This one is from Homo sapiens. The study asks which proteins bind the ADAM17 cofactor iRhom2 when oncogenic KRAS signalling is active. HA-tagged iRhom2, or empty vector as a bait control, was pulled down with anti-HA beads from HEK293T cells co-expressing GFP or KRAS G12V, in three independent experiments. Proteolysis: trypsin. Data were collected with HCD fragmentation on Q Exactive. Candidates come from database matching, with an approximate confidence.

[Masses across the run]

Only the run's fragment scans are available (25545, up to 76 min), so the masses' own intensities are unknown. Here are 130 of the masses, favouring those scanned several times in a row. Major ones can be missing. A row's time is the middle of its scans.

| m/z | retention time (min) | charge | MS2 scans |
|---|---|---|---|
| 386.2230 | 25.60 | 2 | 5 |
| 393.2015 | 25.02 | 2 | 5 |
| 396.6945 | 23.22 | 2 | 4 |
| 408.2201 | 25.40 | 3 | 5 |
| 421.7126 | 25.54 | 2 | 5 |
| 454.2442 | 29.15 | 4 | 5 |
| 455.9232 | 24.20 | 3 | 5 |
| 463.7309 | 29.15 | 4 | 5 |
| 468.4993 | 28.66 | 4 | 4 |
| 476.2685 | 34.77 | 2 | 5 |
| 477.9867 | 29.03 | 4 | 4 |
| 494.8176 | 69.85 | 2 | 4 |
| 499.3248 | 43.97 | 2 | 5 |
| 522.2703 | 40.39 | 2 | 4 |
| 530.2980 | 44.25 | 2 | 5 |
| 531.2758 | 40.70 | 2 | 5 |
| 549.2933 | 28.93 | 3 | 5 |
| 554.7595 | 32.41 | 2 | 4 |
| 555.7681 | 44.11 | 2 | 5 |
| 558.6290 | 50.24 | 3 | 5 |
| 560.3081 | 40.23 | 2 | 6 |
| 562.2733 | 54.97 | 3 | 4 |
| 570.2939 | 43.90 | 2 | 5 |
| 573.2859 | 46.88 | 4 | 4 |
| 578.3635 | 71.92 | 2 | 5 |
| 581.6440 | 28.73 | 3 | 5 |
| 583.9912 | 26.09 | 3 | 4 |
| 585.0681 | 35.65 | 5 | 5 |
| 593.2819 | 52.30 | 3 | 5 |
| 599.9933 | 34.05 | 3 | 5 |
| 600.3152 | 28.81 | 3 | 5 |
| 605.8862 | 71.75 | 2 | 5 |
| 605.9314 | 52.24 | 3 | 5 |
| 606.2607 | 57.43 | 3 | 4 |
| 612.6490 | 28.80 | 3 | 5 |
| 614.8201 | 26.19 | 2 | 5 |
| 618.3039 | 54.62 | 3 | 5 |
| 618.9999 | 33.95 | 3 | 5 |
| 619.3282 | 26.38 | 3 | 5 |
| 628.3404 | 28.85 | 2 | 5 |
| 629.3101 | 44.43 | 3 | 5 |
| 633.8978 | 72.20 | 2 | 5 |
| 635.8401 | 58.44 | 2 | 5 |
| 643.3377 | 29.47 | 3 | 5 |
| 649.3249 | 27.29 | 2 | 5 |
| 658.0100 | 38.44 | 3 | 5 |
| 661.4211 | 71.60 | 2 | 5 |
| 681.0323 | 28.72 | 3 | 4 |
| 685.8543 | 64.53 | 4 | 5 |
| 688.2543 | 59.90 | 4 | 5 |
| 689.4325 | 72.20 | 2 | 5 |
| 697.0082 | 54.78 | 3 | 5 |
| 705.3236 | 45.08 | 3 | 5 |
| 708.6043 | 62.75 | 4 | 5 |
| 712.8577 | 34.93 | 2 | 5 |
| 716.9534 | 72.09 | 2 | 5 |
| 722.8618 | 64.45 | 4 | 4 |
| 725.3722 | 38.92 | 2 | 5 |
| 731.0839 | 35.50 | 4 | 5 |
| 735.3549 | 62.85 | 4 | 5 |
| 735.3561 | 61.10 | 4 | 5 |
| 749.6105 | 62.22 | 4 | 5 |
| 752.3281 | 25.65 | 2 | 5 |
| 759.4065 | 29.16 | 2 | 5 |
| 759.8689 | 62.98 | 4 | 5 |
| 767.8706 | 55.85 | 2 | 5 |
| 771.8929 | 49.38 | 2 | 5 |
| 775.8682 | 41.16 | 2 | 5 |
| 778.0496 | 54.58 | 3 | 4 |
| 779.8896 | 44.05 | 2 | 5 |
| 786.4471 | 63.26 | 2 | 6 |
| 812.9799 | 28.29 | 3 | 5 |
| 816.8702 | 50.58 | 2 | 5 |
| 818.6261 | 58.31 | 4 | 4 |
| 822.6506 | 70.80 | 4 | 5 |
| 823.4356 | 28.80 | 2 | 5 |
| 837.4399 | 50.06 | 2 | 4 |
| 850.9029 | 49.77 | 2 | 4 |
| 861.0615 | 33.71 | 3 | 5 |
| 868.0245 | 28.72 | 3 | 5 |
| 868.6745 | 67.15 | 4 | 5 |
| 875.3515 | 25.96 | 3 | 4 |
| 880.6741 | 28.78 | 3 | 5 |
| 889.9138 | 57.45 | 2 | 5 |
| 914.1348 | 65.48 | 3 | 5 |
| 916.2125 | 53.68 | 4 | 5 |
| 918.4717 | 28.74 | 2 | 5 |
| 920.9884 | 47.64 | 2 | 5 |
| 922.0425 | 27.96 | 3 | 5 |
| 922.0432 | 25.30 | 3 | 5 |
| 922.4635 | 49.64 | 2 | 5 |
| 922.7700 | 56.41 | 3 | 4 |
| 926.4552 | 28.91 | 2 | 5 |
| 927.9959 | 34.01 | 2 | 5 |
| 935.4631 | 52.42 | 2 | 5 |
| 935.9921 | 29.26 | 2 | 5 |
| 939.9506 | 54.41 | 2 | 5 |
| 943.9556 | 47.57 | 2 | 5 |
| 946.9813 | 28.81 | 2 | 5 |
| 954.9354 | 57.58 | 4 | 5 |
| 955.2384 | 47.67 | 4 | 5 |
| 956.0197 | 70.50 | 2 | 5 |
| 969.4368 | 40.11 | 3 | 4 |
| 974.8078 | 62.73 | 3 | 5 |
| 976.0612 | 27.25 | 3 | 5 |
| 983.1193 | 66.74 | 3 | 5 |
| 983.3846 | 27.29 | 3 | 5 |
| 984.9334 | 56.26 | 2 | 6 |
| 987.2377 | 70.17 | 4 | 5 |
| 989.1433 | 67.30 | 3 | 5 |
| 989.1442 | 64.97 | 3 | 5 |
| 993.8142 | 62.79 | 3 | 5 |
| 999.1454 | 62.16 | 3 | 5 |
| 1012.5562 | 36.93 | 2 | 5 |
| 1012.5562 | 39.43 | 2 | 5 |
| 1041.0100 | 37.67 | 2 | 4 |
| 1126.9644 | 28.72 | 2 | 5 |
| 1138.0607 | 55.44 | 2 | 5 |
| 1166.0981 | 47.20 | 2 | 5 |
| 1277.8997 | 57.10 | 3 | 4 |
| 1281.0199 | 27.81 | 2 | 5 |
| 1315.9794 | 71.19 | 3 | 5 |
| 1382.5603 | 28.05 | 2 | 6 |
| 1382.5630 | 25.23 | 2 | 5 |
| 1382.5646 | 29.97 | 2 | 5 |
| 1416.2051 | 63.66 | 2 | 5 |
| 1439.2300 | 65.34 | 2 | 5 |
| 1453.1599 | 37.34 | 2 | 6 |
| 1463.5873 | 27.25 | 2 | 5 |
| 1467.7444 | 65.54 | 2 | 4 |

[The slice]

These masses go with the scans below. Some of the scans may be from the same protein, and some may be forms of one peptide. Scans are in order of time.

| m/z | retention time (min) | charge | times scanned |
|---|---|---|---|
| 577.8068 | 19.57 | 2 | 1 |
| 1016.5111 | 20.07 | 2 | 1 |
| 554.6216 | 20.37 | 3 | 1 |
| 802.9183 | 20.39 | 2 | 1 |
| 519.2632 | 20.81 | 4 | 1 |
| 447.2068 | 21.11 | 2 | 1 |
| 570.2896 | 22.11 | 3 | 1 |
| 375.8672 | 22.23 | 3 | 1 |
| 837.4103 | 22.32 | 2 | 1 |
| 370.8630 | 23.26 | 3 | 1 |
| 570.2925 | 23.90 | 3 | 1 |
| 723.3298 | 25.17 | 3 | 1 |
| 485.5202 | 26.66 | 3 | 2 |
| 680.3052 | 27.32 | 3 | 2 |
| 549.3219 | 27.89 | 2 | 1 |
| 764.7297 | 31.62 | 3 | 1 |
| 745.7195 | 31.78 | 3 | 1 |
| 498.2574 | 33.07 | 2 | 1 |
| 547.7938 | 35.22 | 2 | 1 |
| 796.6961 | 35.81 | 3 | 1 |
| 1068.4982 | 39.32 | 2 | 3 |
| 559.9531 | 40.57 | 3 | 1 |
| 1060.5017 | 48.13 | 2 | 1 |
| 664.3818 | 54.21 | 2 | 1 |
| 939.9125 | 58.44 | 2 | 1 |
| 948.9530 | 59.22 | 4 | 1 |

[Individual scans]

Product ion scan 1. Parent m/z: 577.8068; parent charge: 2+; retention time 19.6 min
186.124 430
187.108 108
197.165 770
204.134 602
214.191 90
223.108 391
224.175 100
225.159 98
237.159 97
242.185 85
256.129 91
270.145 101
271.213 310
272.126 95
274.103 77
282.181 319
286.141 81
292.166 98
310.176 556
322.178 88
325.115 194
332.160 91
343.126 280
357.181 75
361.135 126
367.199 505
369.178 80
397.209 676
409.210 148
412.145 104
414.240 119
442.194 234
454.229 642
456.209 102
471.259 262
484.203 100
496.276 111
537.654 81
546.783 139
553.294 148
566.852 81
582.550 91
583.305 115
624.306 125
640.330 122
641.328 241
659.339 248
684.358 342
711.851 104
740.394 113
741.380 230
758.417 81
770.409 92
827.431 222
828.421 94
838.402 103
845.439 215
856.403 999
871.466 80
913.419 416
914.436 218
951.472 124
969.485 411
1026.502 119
Top candidate: K(+57.02)IGDTSVSYK
Match probability: 0.40
Not ruled out: (+57.02)-KIGDTSVSYK, probability 0.35; another sequence or form, probability 0.25
The site of the modification is ambiguous.
Protein: Lamin-B1 (LMNB1, P20700), if the peptide is right
Peak assignments (top candidate):
310.176,y2
397.209,y3
496.276,y4
583.305,y5
684.358,y6
856.403,y8
969.485,y9
471.259,b4
659.339,b6
758.417,b7
845.439,b8
292.166,y2-H2O
838.402,y8-H2O
951.472,y9-H2O
282.181,b2-NH3
454.229,b4-NH3
641.328,b6-H2O
740.394,b7-H2O
741.380,b7-NH3
827.431,b8-H2O
828.421,b8-NH3
271.213,a2
187.108,int SV
274.103,int GDT
286.141,int IGD
361.135,int GDTS

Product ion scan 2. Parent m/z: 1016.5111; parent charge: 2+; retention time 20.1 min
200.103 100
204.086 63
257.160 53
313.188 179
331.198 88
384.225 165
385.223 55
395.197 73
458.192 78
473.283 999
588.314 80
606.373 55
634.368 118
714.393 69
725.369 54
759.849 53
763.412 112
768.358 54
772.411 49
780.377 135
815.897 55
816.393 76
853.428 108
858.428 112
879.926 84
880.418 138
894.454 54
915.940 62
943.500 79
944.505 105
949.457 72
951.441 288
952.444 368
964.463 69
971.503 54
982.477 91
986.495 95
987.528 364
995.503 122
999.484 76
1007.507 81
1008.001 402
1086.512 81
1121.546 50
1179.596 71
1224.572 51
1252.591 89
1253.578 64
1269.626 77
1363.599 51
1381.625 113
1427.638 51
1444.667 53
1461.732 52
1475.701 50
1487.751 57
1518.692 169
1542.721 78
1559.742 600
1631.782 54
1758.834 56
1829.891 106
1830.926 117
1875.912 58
Top candidate: LAQALHEMREQHDAQVR
Match probability: 0.99
Protein: Lamin-B1 (LMNB1, P20700)
Peak assignments:
473.283,y4
588.314,y5
725.369,y6
853.428,y7
982.477,y8
1269.626,y10
768.358,y12^2+
313.188,b3
384.225,b4
634.368,b6
763.412,b7
894.454,b8
1179.596,b10
1559.742,b13
780.377,b13^2+
815.897,b14^2+
1758.834,b15
879.926,b15^2+
257.160,y2-NH3
385.223,y3-NH3
964.463,y8-H2O
1121.546,y9-NH3
1252.591,y10-NH3
1381.625,y11-NH3
1518.692,y12-NH3
759.849,y12-NH3^2+
1631.782,y13-NH3
816.393,y13-NH3^2+
1829.891,y15-H2O
915.940,y15-NH3^2+
1542.721,b13-NH3
606.373,a6
1007.507,parent-H2O^2+
1008.001,parent-NH3^2+
200.103,int AQ

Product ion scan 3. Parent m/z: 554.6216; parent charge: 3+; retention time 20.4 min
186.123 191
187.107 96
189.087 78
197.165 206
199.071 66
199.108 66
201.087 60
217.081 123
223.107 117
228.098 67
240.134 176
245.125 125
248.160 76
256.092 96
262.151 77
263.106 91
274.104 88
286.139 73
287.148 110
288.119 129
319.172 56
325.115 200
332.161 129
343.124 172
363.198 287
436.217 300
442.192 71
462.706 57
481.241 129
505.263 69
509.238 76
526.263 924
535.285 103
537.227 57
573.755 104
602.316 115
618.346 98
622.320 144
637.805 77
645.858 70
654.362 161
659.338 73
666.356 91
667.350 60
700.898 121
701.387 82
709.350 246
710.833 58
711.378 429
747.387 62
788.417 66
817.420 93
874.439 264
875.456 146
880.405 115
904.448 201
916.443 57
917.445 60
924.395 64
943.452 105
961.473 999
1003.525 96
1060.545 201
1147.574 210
Top candidate: KIGDTSVSYK(+57.02)YTSR
Match probability: 0.75
Not ruled out: another sequence or form, probability 0.25
Protein: Lamin-B1 (LMNB1, P20700), if the peptide is right
Peak assignments:
262.151,y2
363.198,y3
526.263,y4
711.378,y5
874.439,y6
961.473,y7
481.241,y7^2+
1060.545,y8
1147.574,y9
710.833,y12^2+
602.316,b6
701.387,b7
788.417,b8
245.125,y2-NH3
509.238,y4-NH3
943.452,y7-H2O
199.108,b4-NH3^2+
187.107,int SV
189.087,int TS
199.071,int DT-H2O
217.081,int DT
256.092,int GDT-H2O
274.104,int GDT
286.139,int IGD
436.217,int SYK(+57.02)
535.285,int VSYK(+57.02)

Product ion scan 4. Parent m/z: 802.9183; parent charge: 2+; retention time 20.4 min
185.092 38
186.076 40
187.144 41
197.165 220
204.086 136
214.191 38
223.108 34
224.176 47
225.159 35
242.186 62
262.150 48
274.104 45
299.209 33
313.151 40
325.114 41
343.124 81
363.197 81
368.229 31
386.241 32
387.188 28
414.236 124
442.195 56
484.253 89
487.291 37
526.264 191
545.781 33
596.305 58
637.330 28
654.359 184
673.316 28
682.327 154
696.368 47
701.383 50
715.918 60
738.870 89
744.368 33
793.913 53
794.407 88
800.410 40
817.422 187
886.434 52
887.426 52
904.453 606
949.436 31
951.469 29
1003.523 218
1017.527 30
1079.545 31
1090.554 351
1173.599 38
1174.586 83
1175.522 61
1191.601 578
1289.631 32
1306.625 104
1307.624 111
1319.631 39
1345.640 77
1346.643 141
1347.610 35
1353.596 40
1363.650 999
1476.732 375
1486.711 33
Top candidate: KIGDTSVSYKYTSR
Match probability: 0.99
Protein: Lamin-B1 (LMNB1, P20700)
Peak assignments:
262.150,y2
363.197,y3
526.264,y4
654.359,y5
817.422,y6
904.453,y7
1003.523,y8
1090.554,y9
545.781,y9^2+
1191.601,y10
596.305,y10^2+
1306.625,y11
1363.650,y12
682.327,y12^2+
1476.732,y13
738.870,y13^2+
242.186,b2
299.209,b3
414.236,b4
701.383,b7
951.469,b9
637.330,y5-NH3
886.434,y7-H2O
887.426,y7-NH3
1173.599,y10-H2O
1174.586,y10-NH3
1345.640,y12-H2O
673.316,y12-H2O^2+
224.176,b2-H2O
225.159,b2-NH3
214.191,a2
386.241,a4
793.913,parent-H2O^2+
794.407,parent-NH3^2+
274.104,int GDT
387.188,int IGDT
1307.624,y11 isotope

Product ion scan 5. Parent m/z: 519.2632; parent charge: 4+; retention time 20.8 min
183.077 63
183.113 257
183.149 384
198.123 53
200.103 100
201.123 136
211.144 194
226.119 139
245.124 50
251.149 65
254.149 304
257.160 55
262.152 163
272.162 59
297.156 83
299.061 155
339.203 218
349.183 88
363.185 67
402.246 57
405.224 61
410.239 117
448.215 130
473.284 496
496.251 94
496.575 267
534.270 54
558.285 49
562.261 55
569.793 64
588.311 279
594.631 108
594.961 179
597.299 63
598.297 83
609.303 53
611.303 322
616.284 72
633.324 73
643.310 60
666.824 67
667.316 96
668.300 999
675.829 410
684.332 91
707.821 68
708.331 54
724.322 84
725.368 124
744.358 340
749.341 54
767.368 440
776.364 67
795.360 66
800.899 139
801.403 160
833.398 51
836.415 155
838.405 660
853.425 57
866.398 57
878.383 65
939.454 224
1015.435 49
Relative to scan 2, the neutral mass is about 42.02 Da heavier. The peaks in common include that scan's y4, y5, y6 and y7.
Top candidate: (+26.02)-LAQALHEM(+15.99)REQHDAQVR
Match probability: 0.80
Not ruled out: another sequence or form, probability 0.20
Protein: Lamin-B1 (LMNB1, P20700), if the peptide is right
Peak assignments:
402.246,y3
473.284,y4
588.311,y5
725.368,y6
363.185,y6^2+
853.425,y7
569.793,y9^2+
643.310,y10^2+
707.821,y11^2+
776.364,y12^2+
211.144,b2
339.203,b3
410.239,b4
611.303,b10^2+
496.251,b12^3+
257.160,y2-NH3
708.331,y6-NH3
675.829,y11-CH4SO^2+
744.358,y12-CH4SO^2+
666.824,b11-NH3^2+
183.149,a2

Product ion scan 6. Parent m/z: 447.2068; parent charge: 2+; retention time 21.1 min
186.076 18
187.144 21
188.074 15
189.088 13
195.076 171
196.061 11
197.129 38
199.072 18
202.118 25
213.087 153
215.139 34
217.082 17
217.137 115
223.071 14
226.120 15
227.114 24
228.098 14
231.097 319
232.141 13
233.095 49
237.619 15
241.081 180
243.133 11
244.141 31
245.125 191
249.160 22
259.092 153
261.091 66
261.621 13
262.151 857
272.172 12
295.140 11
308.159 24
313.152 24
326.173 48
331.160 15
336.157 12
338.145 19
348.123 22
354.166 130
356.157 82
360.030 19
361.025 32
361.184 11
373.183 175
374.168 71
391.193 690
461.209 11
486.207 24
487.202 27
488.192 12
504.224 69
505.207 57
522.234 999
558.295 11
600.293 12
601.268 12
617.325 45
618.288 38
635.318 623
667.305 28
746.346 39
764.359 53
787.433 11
Top candidate: EELMESR
Match probability: 0.99
Protein: Lamin-B1 (LMNB1, P20700)
Peak assignments:
262.151,y2
391.193,y3
522.234,y4
261.621,y4^2+
635.318,y5
764.359,y6
259.092,b2
244.141,y2-H2O
245.125,y2-NH3
373.183,y3-H2O
374.168,y3-NH3
504.224,y4-H2O
505.207,y4-NH3
618.288,y5-NH3
746.346,y6-H2O
241.081,b2-H2O
354.166,b3-H2O
231.097,a2
189.088,int ES-CO
199.072,int ES-H2O
215.139,int EL-CO
217.082,int ES
233.095,int ME-CO
243.133,int EL
261.091,int ME
348.123,int MES
461.209,int LMES

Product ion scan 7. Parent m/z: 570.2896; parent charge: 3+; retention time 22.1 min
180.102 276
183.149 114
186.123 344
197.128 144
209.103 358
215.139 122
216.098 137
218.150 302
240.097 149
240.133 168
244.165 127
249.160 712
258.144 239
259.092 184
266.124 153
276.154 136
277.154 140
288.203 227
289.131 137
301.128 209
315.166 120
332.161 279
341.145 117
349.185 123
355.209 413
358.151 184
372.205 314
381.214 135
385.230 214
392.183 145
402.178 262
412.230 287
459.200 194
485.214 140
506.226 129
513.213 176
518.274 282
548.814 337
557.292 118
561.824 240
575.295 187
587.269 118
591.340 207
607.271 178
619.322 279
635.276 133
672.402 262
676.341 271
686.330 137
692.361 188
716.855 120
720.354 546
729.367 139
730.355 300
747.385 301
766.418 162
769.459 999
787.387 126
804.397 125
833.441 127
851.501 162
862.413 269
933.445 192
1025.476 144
Top candidate: LYK(+57.02)EELEQTYHAK
Match probability: 0.55
Not ruled out: LYKEE(+57.02)LEQTYHAK, probability 0.10; LYKE(+57.02)ELEQTYHAK, probability 0.10; another sequence or form, probability 0.25
The site of the modification is ambiguous.
Protein: Lamin-B1 (LMNB1, P20700), if the peptide is right
Peak assignments (top candidate):
218.150,y2
355.209,y3
518.274,y4
619.322,y5
747.385,y6
716.855,y11^2+
277.154,b2
720.354,b5
833.441,b6
729.367,y6-H2O
730.355,y6-NH3
249.160,a2
692.361,a5
402.178,int TYH
557.292,int K(+57.02)EEL
607.271,int YK(+57.02)EE

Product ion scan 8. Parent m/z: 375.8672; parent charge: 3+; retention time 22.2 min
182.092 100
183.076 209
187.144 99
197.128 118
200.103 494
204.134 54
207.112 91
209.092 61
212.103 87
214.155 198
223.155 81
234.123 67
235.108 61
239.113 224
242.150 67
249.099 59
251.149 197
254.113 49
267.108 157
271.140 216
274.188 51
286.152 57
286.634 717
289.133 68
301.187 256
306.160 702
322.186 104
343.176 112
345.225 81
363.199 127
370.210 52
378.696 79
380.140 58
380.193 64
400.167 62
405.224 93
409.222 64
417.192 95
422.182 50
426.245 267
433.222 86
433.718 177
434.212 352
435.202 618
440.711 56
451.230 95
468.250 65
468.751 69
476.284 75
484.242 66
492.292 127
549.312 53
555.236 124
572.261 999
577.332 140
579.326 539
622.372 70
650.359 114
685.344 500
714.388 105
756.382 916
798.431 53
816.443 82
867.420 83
Top candidate: (+57.02)-LAQALHEMR
Match probability: 0.70
Not ruled out: another sequence or form, probability 0.30
Protein: Lamin-B1 (LMNB1, P20700), if the peptide is right
Peak assignments:
306.160,y2
435.202,y3
572.261,y4
286.634,y4^2+
685.344,y5
343.176,y5^2+
756.382,y6
378.696,y6^2+
242.150,b2
370.210,b3
289.133,y2-NH3
417.192,y3-H2O
555.236,y4-NH3
867.420,y7-NH3
433.718,y7-H2O^2+
434.212,y7-NH3^2+
214.155,a2
200.103,int AQ
223.155,int LH-CO
239.113,int HE-CO
249.099,int HE-H2O
251.149,int LH
267.108,int HE
271.140,int AQA
322.186,int ALH
380.193,int LHE
451.230,int ALHE

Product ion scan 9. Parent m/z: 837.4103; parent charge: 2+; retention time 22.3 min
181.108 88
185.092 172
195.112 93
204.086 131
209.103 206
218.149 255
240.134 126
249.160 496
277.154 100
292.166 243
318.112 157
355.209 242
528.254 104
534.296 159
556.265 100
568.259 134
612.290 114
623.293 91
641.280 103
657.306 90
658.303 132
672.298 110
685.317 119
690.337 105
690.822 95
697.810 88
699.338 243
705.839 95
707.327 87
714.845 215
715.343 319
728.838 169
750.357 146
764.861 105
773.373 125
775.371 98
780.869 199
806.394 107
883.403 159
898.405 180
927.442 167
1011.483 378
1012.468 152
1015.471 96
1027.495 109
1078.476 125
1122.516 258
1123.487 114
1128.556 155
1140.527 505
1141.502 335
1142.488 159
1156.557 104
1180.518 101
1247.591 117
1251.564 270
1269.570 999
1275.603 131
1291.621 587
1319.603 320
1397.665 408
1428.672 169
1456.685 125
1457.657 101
Top candidate: LYKEELEQTYHAK and a sodium ion in place of a proton (+21.982 Da), position not fixed by the fragments
Match probability: 0.90
Protein: Lamin-B1 (LMNB1, P20700)
Peak assignments:
218.149,y2
355.209,y3
898.405,y7
1011.483,y8
1140.527,y9
1269.570,y10
1397.665,y11
699.338,y11^2+
780.869,y12^2+
277.154,b2
534.296,b4
927.442,b7
528.254,b8^2+
1156.557,b9
1319.603,b10
1456.685,b11
728.838,b11^2+
1122.516,y9-H2O
1251.564,y10-H2O
690.337,y11-H2O^2+
690.822,y11-NH3^2+
249.160,a2
1128.556,a9
1291.621,a10
1428.672,a11
181.108,int HA-CO
209.103,int HA
292.166,int YK

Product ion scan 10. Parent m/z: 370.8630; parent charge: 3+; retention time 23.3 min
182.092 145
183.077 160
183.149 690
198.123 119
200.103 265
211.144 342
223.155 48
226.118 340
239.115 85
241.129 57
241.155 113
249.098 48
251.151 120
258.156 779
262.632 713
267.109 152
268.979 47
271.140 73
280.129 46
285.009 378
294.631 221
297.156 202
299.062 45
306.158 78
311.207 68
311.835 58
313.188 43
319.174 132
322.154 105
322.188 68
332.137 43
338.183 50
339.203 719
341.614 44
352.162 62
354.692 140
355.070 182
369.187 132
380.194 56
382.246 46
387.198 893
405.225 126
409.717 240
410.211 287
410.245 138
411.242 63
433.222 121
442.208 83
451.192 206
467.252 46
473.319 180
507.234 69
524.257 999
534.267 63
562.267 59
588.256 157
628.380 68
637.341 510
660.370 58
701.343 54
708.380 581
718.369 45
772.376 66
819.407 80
Top candidate: (+26.02)-LAQALHEM(+15.99)R
Match probability: 0.85
Not ruled out: another sequence or form, probability 0.15
Protein: Lamin-B1 (LMNB1, P20700)
Peak assignments:
322.154,y2
451.192,y3
588.256,y4
294.631,y4^2+
701.343,y5
772.376,y6
211.144,b2
339.203,b3
258.156,y2-CH4SO
387.198,y3-CH4SO
524.257,y4-CH4SO
262.632,y4-CH4SO^2+
637.341,y5-CH4SO
708.380,y6-CH4SO
442.208,y7-NH3^2+
183.149,a2
311.207,a3
271.140,int AQA
313.188,int QAL
322.188,int ALH
380.194,int LHE

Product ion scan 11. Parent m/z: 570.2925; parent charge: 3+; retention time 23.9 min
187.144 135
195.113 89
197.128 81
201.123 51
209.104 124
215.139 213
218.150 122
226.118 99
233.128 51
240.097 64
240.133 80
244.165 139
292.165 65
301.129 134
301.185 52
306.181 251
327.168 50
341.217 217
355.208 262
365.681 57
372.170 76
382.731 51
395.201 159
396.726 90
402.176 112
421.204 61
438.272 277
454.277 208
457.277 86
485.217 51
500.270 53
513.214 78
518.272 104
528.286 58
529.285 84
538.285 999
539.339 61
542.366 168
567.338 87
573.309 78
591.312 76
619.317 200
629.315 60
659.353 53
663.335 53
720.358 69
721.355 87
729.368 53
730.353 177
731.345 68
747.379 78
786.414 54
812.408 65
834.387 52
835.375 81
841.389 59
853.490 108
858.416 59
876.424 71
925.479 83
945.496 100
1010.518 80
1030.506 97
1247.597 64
Top candidate: (+57.02)-LYKEELEQTYHAK
Match probability: 0.45
Not ruled out: LYK(+57.02)EELEQTYHAK, probability 0.25; another sequence or form, probability 0.30
The site of the modification is ambiguous.
Protein: Lamin-B1 (LMNB1, P20700), if the peptide is right
Peak assignments (top candidate):
218.150,y2
355.208,y3
518.272,y4
619.317,y5
747.379,y6
876.424,y7
1247.597,y10
591.312,b4
720.358,b5
201.123,y2-NH3
729.368,y6-H2O
730.353,y6-NH3
365.681,y6-NH3^2+
858.416,y7-H2O
573.309,b4-H2O
306.181,a2
372.170,int YHA
402.176,int TYH
500.270,int KEEL

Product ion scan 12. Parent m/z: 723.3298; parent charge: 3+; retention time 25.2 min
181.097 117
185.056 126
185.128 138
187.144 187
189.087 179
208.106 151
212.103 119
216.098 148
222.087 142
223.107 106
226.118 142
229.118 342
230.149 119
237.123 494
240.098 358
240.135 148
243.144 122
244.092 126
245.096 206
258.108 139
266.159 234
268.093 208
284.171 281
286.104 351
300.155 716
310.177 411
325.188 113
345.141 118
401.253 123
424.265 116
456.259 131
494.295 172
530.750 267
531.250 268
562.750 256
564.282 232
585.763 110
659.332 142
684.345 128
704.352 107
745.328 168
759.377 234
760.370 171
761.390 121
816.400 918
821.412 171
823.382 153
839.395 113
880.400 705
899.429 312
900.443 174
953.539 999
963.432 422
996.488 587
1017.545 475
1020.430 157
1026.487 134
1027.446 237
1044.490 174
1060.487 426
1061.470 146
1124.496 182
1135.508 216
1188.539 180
Top candidate: LKNTSEQDQPM(+15.99)GGWEM(+31.99)IR
Match probability: 0.25
Not ruled out: LKNTSEQDQPM(+15.99)GGW(+31.99)EMIR, probability 0.15; another sequence or form, probability 0.60
The site of the modification is ambiguous.
Protein: Lamin-B1 (LMNB1, P20700), if the peptide is right
Peak assignments (top candidate):
226.118,y3^2+
823.382,y6
880.400,y7
1027.446,y8
1124.496,y9
562.750,y9^2+
1044.490,b9
1060.487,y9-CH4SO
530.750,y9-CH4SO^2+
1026.487,b9-H2O
531.250,y9-CH4SO^2+ isotope

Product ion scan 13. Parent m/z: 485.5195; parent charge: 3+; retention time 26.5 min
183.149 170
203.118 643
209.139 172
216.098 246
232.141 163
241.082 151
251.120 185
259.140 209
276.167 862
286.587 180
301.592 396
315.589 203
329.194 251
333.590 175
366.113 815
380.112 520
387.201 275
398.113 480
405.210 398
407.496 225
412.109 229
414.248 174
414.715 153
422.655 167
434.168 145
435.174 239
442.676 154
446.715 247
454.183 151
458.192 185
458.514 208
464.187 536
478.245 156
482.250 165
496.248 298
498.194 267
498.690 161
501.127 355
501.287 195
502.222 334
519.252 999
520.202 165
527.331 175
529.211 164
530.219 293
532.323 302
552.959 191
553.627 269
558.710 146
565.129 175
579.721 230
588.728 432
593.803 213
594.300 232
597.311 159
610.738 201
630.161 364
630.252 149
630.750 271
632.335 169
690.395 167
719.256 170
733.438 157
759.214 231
Top candidate: SM(+15.99)YEEEINETR with a calcium ion in place of two protons (+37.947 Da) (unlocalised)
Match probability: 0.90
Protein: Lamin-B1 (LMNB1, P20700)
Peak assignments:
276.167,y2
405.210,y3
519.252,y4
632.335,y5
529.211,y8^2+
610.738,y9^2+
407.496,y9^3+
565.129,b4
259.140,y2-NH3
387.201,y3-H2O
502.222,y4-NH3
520.202,y8-H2O^2+
501.127,b4-CH4SO
759.214,b6-CH4SO
464.187,parent-CH4SO^3+

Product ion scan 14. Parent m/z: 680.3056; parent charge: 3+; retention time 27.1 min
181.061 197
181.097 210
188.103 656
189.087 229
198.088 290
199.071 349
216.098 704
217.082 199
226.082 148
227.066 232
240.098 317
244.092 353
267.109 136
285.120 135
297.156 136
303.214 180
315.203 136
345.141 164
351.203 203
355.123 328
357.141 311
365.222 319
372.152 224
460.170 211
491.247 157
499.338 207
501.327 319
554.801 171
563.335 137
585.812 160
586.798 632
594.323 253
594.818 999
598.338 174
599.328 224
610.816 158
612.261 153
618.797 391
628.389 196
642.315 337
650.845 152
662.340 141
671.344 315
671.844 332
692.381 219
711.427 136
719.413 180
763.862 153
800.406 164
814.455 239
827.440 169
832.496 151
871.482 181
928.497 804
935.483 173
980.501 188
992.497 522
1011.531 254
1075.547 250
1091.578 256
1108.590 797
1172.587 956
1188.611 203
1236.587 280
Top candidate: NTSEQDQPM(+15.99)GGWEM(+15.99)IRK
Match probability: 0.90
Protein: Lamin-B1 (LMNB1, P20700)
Peak assignments:
303.214,y2
563.335,y4
692.381,y5
935.483,y7
992.497,y8
1236.587,y10
618.797,y10^2+
216.098,b2
499.338,y4-CH4SO
814.455,y6-CH4SO
871.482,y7-CH4SO
928.497,y8-CH4SO
1172.587,y10-CH4SO
586.798,y10-CH4SO^2+
198.088,b2-H2O
199.071,b2-NH3
285.120,b3-H2O
188.103,a2
345.141,int SEQ
372.152,int QDQ
460.170,int SEQD

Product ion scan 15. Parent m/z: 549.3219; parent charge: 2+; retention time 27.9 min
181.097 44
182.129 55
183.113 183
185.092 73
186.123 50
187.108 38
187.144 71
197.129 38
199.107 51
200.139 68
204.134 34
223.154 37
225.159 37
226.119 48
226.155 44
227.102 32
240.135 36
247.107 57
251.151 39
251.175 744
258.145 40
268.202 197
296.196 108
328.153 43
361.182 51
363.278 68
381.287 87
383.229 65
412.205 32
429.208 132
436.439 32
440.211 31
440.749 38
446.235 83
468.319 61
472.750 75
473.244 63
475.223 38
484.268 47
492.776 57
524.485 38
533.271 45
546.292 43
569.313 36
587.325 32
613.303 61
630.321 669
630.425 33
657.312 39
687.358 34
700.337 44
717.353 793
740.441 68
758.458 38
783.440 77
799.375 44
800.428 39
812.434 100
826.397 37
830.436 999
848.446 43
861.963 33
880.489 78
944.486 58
Top candidate: (+26.02)-LKLSPSPSSR
Match probability: 0.55
Not ruled out: another sequence or form, probability 0.45
Protein: Lamin-B1 (LMNB1, P20700) (or a close relative), if the peptide is right
Peak assignments:
446.235,y4
533.271,y5
630.321,y6
717.353,y7
830.436,y8
268.202,b2
381.287,b3
468.319,b4
429.208,y4-NH3
812.434,y8-H2O
251.175,b2-NH3
363.278,b3-H2O
185.092,int SP

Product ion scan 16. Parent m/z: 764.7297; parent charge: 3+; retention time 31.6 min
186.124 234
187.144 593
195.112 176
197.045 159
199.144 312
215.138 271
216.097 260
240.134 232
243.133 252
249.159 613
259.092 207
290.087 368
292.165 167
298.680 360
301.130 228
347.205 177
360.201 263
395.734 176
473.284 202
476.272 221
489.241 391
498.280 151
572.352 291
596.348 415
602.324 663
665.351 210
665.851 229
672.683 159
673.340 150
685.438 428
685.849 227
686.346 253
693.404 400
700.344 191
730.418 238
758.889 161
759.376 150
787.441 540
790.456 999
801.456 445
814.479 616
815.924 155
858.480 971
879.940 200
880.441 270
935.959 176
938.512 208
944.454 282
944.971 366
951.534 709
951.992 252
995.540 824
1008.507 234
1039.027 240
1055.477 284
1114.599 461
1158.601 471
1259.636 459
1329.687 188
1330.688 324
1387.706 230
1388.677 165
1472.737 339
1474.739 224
Top candidate: LYKEELEQTYHAK(+57.02)LENAR
Match probability: 0.50
Not ruled out: LYKEELEQTYH(+57.02)AKLENAR, probability 0.25; another sequence or form, probability 0.25
The site of the modification is ambiguous.
Protein: Lamin-B1 (LMNB1, P20700), if the peptide is right
Peak assignments (top candidate):
360.201,y3
489.241,y4
602.324,y5
787.441,y6
858.480,y7
995.540,y8
498.280,y8^2+
1158.601,y9
1259.636,y10
1387.706,y11
758.889,y12^2+
879.940,y14^2+
944.454,y15^2+
1008.507,y16^2+
685.849,y11-NH3^2+
935.959,y15-NH3^2+
249.159,a2
686.346,y11-NH3^2+ isotope
880.441,y14^2+ isotope

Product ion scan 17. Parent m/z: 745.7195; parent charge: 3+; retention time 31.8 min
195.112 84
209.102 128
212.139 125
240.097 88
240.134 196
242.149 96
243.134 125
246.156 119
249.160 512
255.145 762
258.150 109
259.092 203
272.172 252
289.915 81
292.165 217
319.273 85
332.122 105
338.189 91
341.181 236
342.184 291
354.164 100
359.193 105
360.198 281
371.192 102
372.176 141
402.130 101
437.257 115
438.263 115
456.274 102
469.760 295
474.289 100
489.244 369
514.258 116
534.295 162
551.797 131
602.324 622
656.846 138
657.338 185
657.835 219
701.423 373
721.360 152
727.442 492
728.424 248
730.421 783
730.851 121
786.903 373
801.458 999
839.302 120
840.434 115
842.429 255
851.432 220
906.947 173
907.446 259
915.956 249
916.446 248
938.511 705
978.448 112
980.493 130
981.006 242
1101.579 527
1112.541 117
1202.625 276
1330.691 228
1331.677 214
Top candidate: LYKEELEQTYHAKLENAR
Match probability: 0.99
Protein: Lamin-B1 (LMNB1, P20700)
Peak assignments:
246.156,y2
360.198,y3
489.244,y4
602.324,y5
730.421,y6
801.458,y7
938.511,y8
469.760,y8^2+
1101.579,y9
1202.625,y10
1330.691,y11
786.903,y13^2+
851.432,y14^2+
915.956,y15^2+
534.295,b4
656.846,y11-H2O^2+
657.338,y11-NH3^2+
721.360,y12-H2O^2+
842.429,y14-H2O^2+
906.947,y15-H2O^2+
907.446,y15-NH3^2+
249.160,a2
209.102,int HA
243.134,int EL
259.092,int EE
292.165,int YK
354.164,int EEL-H2O
371.192,int LEQ
372.176,int EEL
657.835,y11-NH3^2+ isotope

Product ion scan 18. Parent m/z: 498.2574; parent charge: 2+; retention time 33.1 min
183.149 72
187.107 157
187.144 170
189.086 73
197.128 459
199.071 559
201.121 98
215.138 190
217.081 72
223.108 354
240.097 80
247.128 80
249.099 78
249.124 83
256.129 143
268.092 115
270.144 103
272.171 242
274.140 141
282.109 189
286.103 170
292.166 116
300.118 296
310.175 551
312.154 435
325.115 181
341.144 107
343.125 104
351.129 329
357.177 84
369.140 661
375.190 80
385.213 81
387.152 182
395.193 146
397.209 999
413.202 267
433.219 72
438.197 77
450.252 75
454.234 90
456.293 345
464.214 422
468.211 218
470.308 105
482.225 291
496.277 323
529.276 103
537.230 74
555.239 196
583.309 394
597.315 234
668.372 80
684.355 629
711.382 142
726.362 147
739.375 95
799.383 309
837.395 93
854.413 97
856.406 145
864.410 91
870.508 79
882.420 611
Top candidate: (+26.02)-IGDTSVSYK
Match probability: 0.80
Not ruled out: another sequence or form, probability 0.20
Protein: Lamin-B1 (LMNB1, P20700), if the peptide is right
Peak assignments:
310.175,y2
397.209,y3
496.277,y4
583.309,y5
684.355,y6
799.383,y7
856.406,y8
197.128,b2
312.154,b3
413.202,b4
292.166,y2-H2O
395.193,b4-H2O
482.225,b5-H2O
256.129,int SVS-H2O
274.140,int SVS
375.190,int TSVS

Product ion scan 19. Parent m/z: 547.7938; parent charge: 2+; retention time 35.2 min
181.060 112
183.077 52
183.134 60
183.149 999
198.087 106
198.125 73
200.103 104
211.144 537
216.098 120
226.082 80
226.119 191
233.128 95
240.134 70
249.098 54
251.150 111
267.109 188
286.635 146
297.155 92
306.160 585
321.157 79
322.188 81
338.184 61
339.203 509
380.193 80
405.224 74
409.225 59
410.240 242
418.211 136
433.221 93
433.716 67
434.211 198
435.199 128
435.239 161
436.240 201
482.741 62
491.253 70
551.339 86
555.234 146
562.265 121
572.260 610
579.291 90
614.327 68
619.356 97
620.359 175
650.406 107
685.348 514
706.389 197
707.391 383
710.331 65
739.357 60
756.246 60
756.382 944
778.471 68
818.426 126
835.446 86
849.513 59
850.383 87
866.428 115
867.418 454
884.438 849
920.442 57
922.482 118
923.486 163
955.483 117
Against scan 10, the neutral mass is about 15.99 Da lighter. Recurring here: that scan's b2 and b3. Shifted by that mass, divided by the ion's charge: that scan's y2 to 306.160, y3 to 435.199, y4 to 572.260, y4^2+ to 286.635, y5 to 685.348.
Top candidate: (+26.02)-LAQALHEMR
Match probability: 0.90
Protein: Lamin-B1 (LMNB1, P20700)
Peak assignments:
306.160,y2
435.199,y3
572.260,y4
286.635,y4^2+
685.348,y5
756.382,y6
884.438,y7
955.483,y8
211.144,b2
339.203,b3
410.240,b4
555.234,y4-NH3
739.357,y6-NH3
866.428,y7-H2O
867.418,y7-NH3
433.716,y7-H2O^2+
434.211,y7-NH3^2+
183.149,a2
200.103,int AQ
249.098,int HE-H2O
251.150,int LH
267.109,int HE
322.188,int ALH
380.193,int LHE

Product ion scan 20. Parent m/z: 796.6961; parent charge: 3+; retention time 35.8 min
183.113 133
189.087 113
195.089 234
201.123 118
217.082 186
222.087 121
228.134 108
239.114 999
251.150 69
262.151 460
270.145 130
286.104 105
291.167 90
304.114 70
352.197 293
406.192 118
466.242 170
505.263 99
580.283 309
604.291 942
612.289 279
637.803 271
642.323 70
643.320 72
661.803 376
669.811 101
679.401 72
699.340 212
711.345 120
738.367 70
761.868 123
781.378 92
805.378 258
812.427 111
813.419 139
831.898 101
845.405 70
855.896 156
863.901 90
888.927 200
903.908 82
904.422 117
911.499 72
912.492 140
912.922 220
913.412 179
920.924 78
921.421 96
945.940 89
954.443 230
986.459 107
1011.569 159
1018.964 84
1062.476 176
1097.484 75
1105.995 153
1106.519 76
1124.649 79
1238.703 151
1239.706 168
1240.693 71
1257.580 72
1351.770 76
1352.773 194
Top candidate: LSSEM(+15.99)NTSTVN(+0.98)SAREELMESR
Match probability: 0.98
Protein: Lamin-B1 (LMNB1, P20700)
Peak assignments:
262.151,y2
604.291,y10^2+
661.803,y11^2+
761.868,y13^2+
805.378,y14^2+
855.896,y15^2+
912.922,y16^2+
201.123,b2
183.113,b2-H2O
270.145,b3-H2O
286.104,int SSE-H2O
304.114,int SSE

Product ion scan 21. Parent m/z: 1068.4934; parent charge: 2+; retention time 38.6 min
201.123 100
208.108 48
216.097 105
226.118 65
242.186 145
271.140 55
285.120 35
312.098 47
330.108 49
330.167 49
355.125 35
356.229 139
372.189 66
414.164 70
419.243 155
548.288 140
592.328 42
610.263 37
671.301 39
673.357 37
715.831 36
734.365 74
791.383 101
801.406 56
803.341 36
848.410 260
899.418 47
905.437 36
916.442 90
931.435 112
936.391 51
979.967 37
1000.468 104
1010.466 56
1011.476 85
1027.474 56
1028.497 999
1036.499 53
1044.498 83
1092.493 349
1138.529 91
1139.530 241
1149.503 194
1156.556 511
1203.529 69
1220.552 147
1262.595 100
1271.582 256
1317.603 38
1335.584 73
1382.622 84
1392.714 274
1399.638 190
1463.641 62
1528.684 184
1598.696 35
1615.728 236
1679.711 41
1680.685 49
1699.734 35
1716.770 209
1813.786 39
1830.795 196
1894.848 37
Top candidate: LKNTSEQDQPM(+15.99)GGWEMIR
Match probability: 0.99
Protein: Lamin-B1 (LMNB1, P20700)
Peak assignments:
419.243,y3
548.288,y4
734.365,y5
791.383,y6
848.410,y7
1092.493,y9
1220.552,y10
1335.584,y11
1463.641,y12
1679.711,y14
242.186,b2
356.229,b3
673.357,b6
801.406,b7
916.442,b8
1044.498,b9
1028.497,y9-CH4SO
1156.556,y10-CH4SO
1203.529,y10-NH3
1271.582,y11-CH4SO
1399.638,y12-CH4SO
1528.684,y13-CH4SO
1716.770,y15-CH4SO
899.418,b8-NH3
1027.474,b9-NH3
1699.734,b15-H2O
1830.795,b16-H2O
1036.499,parent-CH4SO^2+

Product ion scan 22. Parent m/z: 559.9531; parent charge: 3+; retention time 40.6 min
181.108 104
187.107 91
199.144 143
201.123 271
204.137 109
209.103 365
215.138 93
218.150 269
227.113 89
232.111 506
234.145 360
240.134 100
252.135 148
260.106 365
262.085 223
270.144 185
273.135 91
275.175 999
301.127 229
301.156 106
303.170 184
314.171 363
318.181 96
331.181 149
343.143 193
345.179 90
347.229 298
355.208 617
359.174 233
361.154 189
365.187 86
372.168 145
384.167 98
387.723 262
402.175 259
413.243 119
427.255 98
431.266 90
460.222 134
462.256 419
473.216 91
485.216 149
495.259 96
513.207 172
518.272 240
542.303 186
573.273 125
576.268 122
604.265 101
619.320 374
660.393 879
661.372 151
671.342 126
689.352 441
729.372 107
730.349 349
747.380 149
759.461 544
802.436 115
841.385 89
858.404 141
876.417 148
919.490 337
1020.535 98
Top candidate: (+26.02)-LYKEELEQTYHAK
Match probability: 0.85
Not ruled out: another sequence or form, probability 0.15
Protein: Lamin-B1 (LMNB1, P20700)
Peak assignments:
218.150,y2
355.208,y3
518.272,y4
619.320,y5
747.380,y6
876.417,y7
495.259,y8^2+
303.170,b2
431.266,b3
689.352,b5
345.179,b5^2+
802.436,b6
201.123,y2-NH3
301.156,y5-H2O^2+
729.372,y6-H2O
730.349,y6-NH3
365.187,y6-H2O^2+
858.404,y7-H2O
542.303,b4-H2O
671.342,b5-H2O
275.175,a2
372.168,int YHA
384.167,int TYH-H2O
402.175,int TYH
473.216,int TYHA

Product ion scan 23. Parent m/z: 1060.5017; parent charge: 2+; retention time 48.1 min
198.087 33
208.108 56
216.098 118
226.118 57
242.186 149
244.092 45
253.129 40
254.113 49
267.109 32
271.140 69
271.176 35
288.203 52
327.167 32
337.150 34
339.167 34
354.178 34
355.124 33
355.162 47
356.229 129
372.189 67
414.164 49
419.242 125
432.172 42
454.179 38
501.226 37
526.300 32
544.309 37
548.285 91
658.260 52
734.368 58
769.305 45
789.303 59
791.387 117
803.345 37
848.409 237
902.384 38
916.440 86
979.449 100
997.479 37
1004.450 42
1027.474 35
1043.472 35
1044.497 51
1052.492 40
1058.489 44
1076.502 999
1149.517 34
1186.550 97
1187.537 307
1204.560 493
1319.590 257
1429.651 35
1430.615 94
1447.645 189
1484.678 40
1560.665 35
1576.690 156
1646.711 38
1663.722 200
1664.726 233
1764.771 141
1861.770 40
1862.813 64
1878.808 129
Against scan 21, this peptide measures about 15.98 Da lighter. Shared peaks include that scan's b3, b8, b9, y3, y4, y5, y6 and y7. Moved by the same mass: scan 21's y9 to 1076.502, y10 to 1204.560, y11 to 1319.590, y12 to 1447.645, y14 to 1663.722.
Top candidate: LKNTSEQDQPMGGWEMIR
Match probability: 0.99
Protein: Lamin-B1 (LMNB1, P20700)
Peak assignments:
288.203,y2
419.242,y3
548.285,y4
734.368,y5
791.387,y6
848.409,y7
979.449,y8
1076.502,y9
1204.560,y10
1319.590,y11
1447.645,y12
1576.690,y13
1663.722,y14
1764.771,y15
1878.808,y16
242.186,b2
356.229,b3
544.309,b5
916.440,b8
1044.497,b9
271.176,y2-NH3
1058.489,y9-H2O
1186.550,y10-H2O
1187.537,y10-NH3
1430.615,y12-NH3
1861.770,y16-NH3
526.300,b5-H2O
1027.474,b9-NH3
198.087,int NT-H2O
216.098,int NT
226.118,int QP
244.092,int QD
432.172,int NTSE
1664.726,y14 isotope

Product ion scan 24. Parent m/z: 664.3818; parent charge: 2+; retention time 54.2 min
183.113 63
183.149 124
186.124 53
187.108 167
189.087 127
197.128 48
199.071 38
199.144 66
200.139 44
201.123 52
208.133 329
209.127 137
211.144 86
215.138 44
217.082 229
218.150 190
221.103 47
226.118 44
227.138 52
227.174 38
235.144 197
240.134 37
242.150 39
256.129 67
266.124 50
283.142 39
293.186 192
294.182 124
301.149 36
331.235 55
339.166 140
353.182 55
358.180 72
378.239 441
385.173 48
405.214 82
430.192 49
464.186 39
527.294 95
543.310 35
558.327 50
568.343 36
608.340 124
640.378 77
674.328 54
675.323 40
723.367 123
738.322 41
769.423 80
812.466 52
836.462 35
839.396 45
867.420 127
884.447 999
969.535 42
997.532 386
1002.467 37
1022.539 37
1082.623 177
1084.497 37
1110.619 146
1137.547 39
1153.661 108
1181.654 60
Top candidate: RIQELEDLLAK
Match probability: 0.99
Protein: Lamin-B1 (LMNB1, P20700)
Peak assignments:
218.150,y2
331.235,y3
527.294,b4
640.378,b5
769.423,b6
884.447,b7
997.532,b8
1110.619,b9
1181.654,b10
200.139,y2-H2O
201.123,y2-NH3
867.420,b7-NH3
969.535,a8
1082.623,a9
1153.661,a10

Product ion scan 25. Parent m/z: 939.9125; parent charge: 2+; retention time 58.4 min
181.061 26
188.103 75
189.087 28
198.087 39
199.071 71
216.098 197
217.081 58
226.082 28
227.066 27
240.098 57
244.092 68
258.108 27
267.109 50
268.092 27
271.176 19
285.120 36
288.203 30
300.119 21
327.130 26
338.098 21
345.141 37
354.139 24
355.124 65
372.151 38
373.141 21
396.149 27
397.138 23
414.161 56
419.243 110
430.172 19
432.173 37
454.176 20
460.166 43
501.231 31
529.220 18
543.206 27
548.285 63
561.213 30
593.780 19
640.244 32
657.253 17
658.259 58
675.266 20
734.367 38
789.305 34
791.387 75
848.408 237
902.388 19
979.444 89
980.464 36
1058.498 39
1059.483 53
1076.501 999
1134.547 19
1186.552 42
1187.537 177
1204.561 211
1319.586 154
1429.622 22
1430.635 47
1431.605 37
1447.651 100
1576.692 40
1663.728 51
Relative to scan 23, this peptide measures about 241.18 Da lighter. Recurring here: that scan's y7, y8, y9, y10, y11, y12, y13 and y14.
Top candidate: NTSEQDQPMGGWEMIR
Match probability: 0.99
Protein: Lamin-B1 (LMNB1, P20700)
Peak assignments:
288.203,y2
419.243,y3
548.285,y4
734.367,y5
791.387,y6
848.408,y7
979.444,y8
1076.501,y9
1204.561,y10
1319.586,y11
1447.651,y12
1576.692,y13
1663.728,y14
216.098,b2
432.173,b4
271.176,y2-NH3
1058.498,y9-H2O
1059.483,y9-NH3
1186.552,y10-H2O
1187.537,y10-NH3
593.780,y10-H2O^2+
198.087,b2-H2O
199.071,b2-NH3
285.120,b3-H2O
414.161,b4-H2O
543.206,b5-NH3
657.253,b6-H2O
188.103,a2
189.087,int TS
217.081,int SE
240.098,int EQ-H2O
244.092,int QD
258.108,int EQ
327.130,int SEQ-H2O
345.141,int SEQ
372.151,int QDQ
430.172,int GGWE
460.166,int SEQD
529.220,int PMGGW

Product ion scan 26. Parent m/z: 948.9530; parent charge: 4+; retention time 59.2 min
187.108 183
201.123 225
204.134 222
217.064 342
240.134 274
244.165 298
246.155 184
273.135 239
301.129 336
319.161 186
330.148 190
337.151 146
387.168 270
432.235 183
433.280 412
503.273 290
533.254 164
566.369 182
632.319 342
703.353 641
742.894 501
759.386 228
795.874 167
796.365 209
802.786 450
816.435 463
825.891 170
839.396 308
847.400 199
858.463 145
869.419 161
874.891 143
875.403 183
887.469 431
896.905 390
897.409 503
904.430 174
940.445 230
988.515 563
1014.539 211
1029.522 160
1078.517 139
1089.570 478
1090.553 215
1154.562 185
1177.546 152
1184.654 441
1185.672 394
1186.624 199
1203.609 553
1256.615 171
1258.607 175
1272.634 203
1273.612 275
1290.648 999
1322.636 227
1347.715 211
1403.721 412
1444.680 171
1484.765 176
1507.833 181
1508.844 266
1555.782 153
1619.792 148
Top candidate: KRVDVEESEASSSVSISHSASATGNVC(+57.02)IEEIDVDGK isolated at M+1
Match probability: 0.55
Not ruled out: KRVDVEESEASSSVSISHSASATGN(+0.98)VC(+57.02)IEEIDVDGK, probability 0.05; another sequence or form, probability 0.40
A deamidated peptide is hard to tell from a heavier isotope of the unmodified one.
Protein: Lamin-B1 (LMNB1, P20700), if the peptide is right
Peak assignments (top candidate):
204.134,y2
319.161,y3
533.254,y5
904.430,y8
1177.546,y10
795.874,b15^2+
1258.607,b25^2+
839.396,b25^3+
1444.680,b28^2+
187.108,y2-NH3
1078.517,b21-NH3^2+

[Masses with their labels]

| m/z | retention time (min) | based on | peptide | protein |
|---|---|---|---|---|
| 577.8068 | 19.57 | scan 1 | K(+57.02)IGDTSVSYK (only a guess) | LMNB1, if the peptide is right |
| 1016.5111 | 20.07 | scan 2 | LAQALHEMREQHDAQVR | LMNB1 |
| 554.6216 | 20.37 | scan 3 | KIGDTSVSYK(+57.02)YTSR (uncertain) | LMNB1, if the peptide is right |
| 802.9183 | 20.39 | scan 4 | KIGDTSVSYKYTSR | LMNB1 |
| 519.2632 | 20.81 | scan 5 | (+26.02)-LAQALHEM(+15.99)REQHDAQVR (uncertain) | LMNB1, if the peptide is right |
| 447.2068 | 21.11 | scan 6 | EELMESR | LMNB1 |
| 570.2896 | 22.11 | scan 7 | LYK(+57.02)EELEQTYHAK (uncertain) | LMNB1, if the peptide is right |
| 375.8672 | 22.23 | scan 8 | (+57.02)-LAQALHEMR (uncertain) | LMNB1, if the peptide is right |
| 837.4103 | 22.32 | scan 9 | LYKEELEQTYHAK plus a sodium ion in place of a proton (+21.982 Da), site not determined | LMNB1 |
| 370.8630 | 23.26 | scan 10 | (+26.02)-LAQALHEM(+15.99)R | LMNB1 |
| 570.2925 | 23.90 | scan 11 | (+57.02)-LYKEELEQTYHAK (only a guess) | LMNB1, if the peptide is right |
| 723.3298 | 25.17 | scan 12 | LKNTSEQDQPM(+15.99)GGWEM(+31.99)IR (only a guess) | LMNB1, if the peptide is right |
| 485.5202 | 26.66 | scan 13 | SM(+15.99)YEEEINETR with a calcium ion in place of two protons (+37.947 Da) (unlocalised) | LMNB1 |
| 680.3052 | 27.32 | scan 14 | NTSEQDQPM(+15.99)GGWEM(+15.99)IRK | LMNB1 |
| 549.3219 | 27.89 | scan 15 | (+26.02)-LKLSPSPSSR (uncertain) | LMNB1 (or a close relative), if the peptide is right |
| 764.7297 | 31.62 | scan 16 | LYKEELEQTYHAK(+57.02)LENAR (uncertain) | LMNB1, if the peptide is right |
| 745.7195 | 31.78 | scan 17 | LYKEELEQTYHAKLENAR | LMNB1 |
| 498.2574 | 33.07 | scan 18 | (+26.02)-IGDTSVSYK (uncertain) | LMNB1, if the peptide is right |
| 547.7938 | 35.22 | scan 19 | (+26.02)-LAQALHEMR | LMNB1 |
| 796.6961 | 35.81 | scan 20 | LSSEM(+15.99)NTSTVN(+0.98)SAREELMESR | LMNB1 |
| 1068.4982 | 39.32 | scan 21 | LKNTSEQDQPM(+15.99)GGWEMIR | LMNB1 |
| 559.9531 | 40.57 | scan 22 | (+26.02)-LYKEELEQTYHAK | LMNB1 |
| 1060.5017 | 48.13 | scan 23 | LKNTSEQDQPMGGWEMIR | LMNB1 |
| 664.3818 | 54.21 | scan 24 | RIQELEDLLAK | LMNB1 |
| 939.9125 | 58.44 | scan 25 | NTSEQDQPMGGWEMIR | LMNB1 |
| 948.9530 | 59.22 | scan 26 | KRVDVEESEASSSVSISHSASATGNVC(+57.02)IEEIDVDGK isolated at M+1 (uncertain) | LMNB1, if the peptide is right |

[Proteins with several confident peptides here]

- Scans 2, 4, 6, 9, 10, 13, 14, 17, 19, 20, 21, 22, 23, 24 and 25: 12 peptides of Lamin-B1 (LMNB1, P20700). These scans cover residues 210-220, 242-297, 320-330 and 456-487 of its 586 residues. Scans 1, 3, 5, 7, 8, 11, 12, 15, 16, 18 and 26 may belong here too.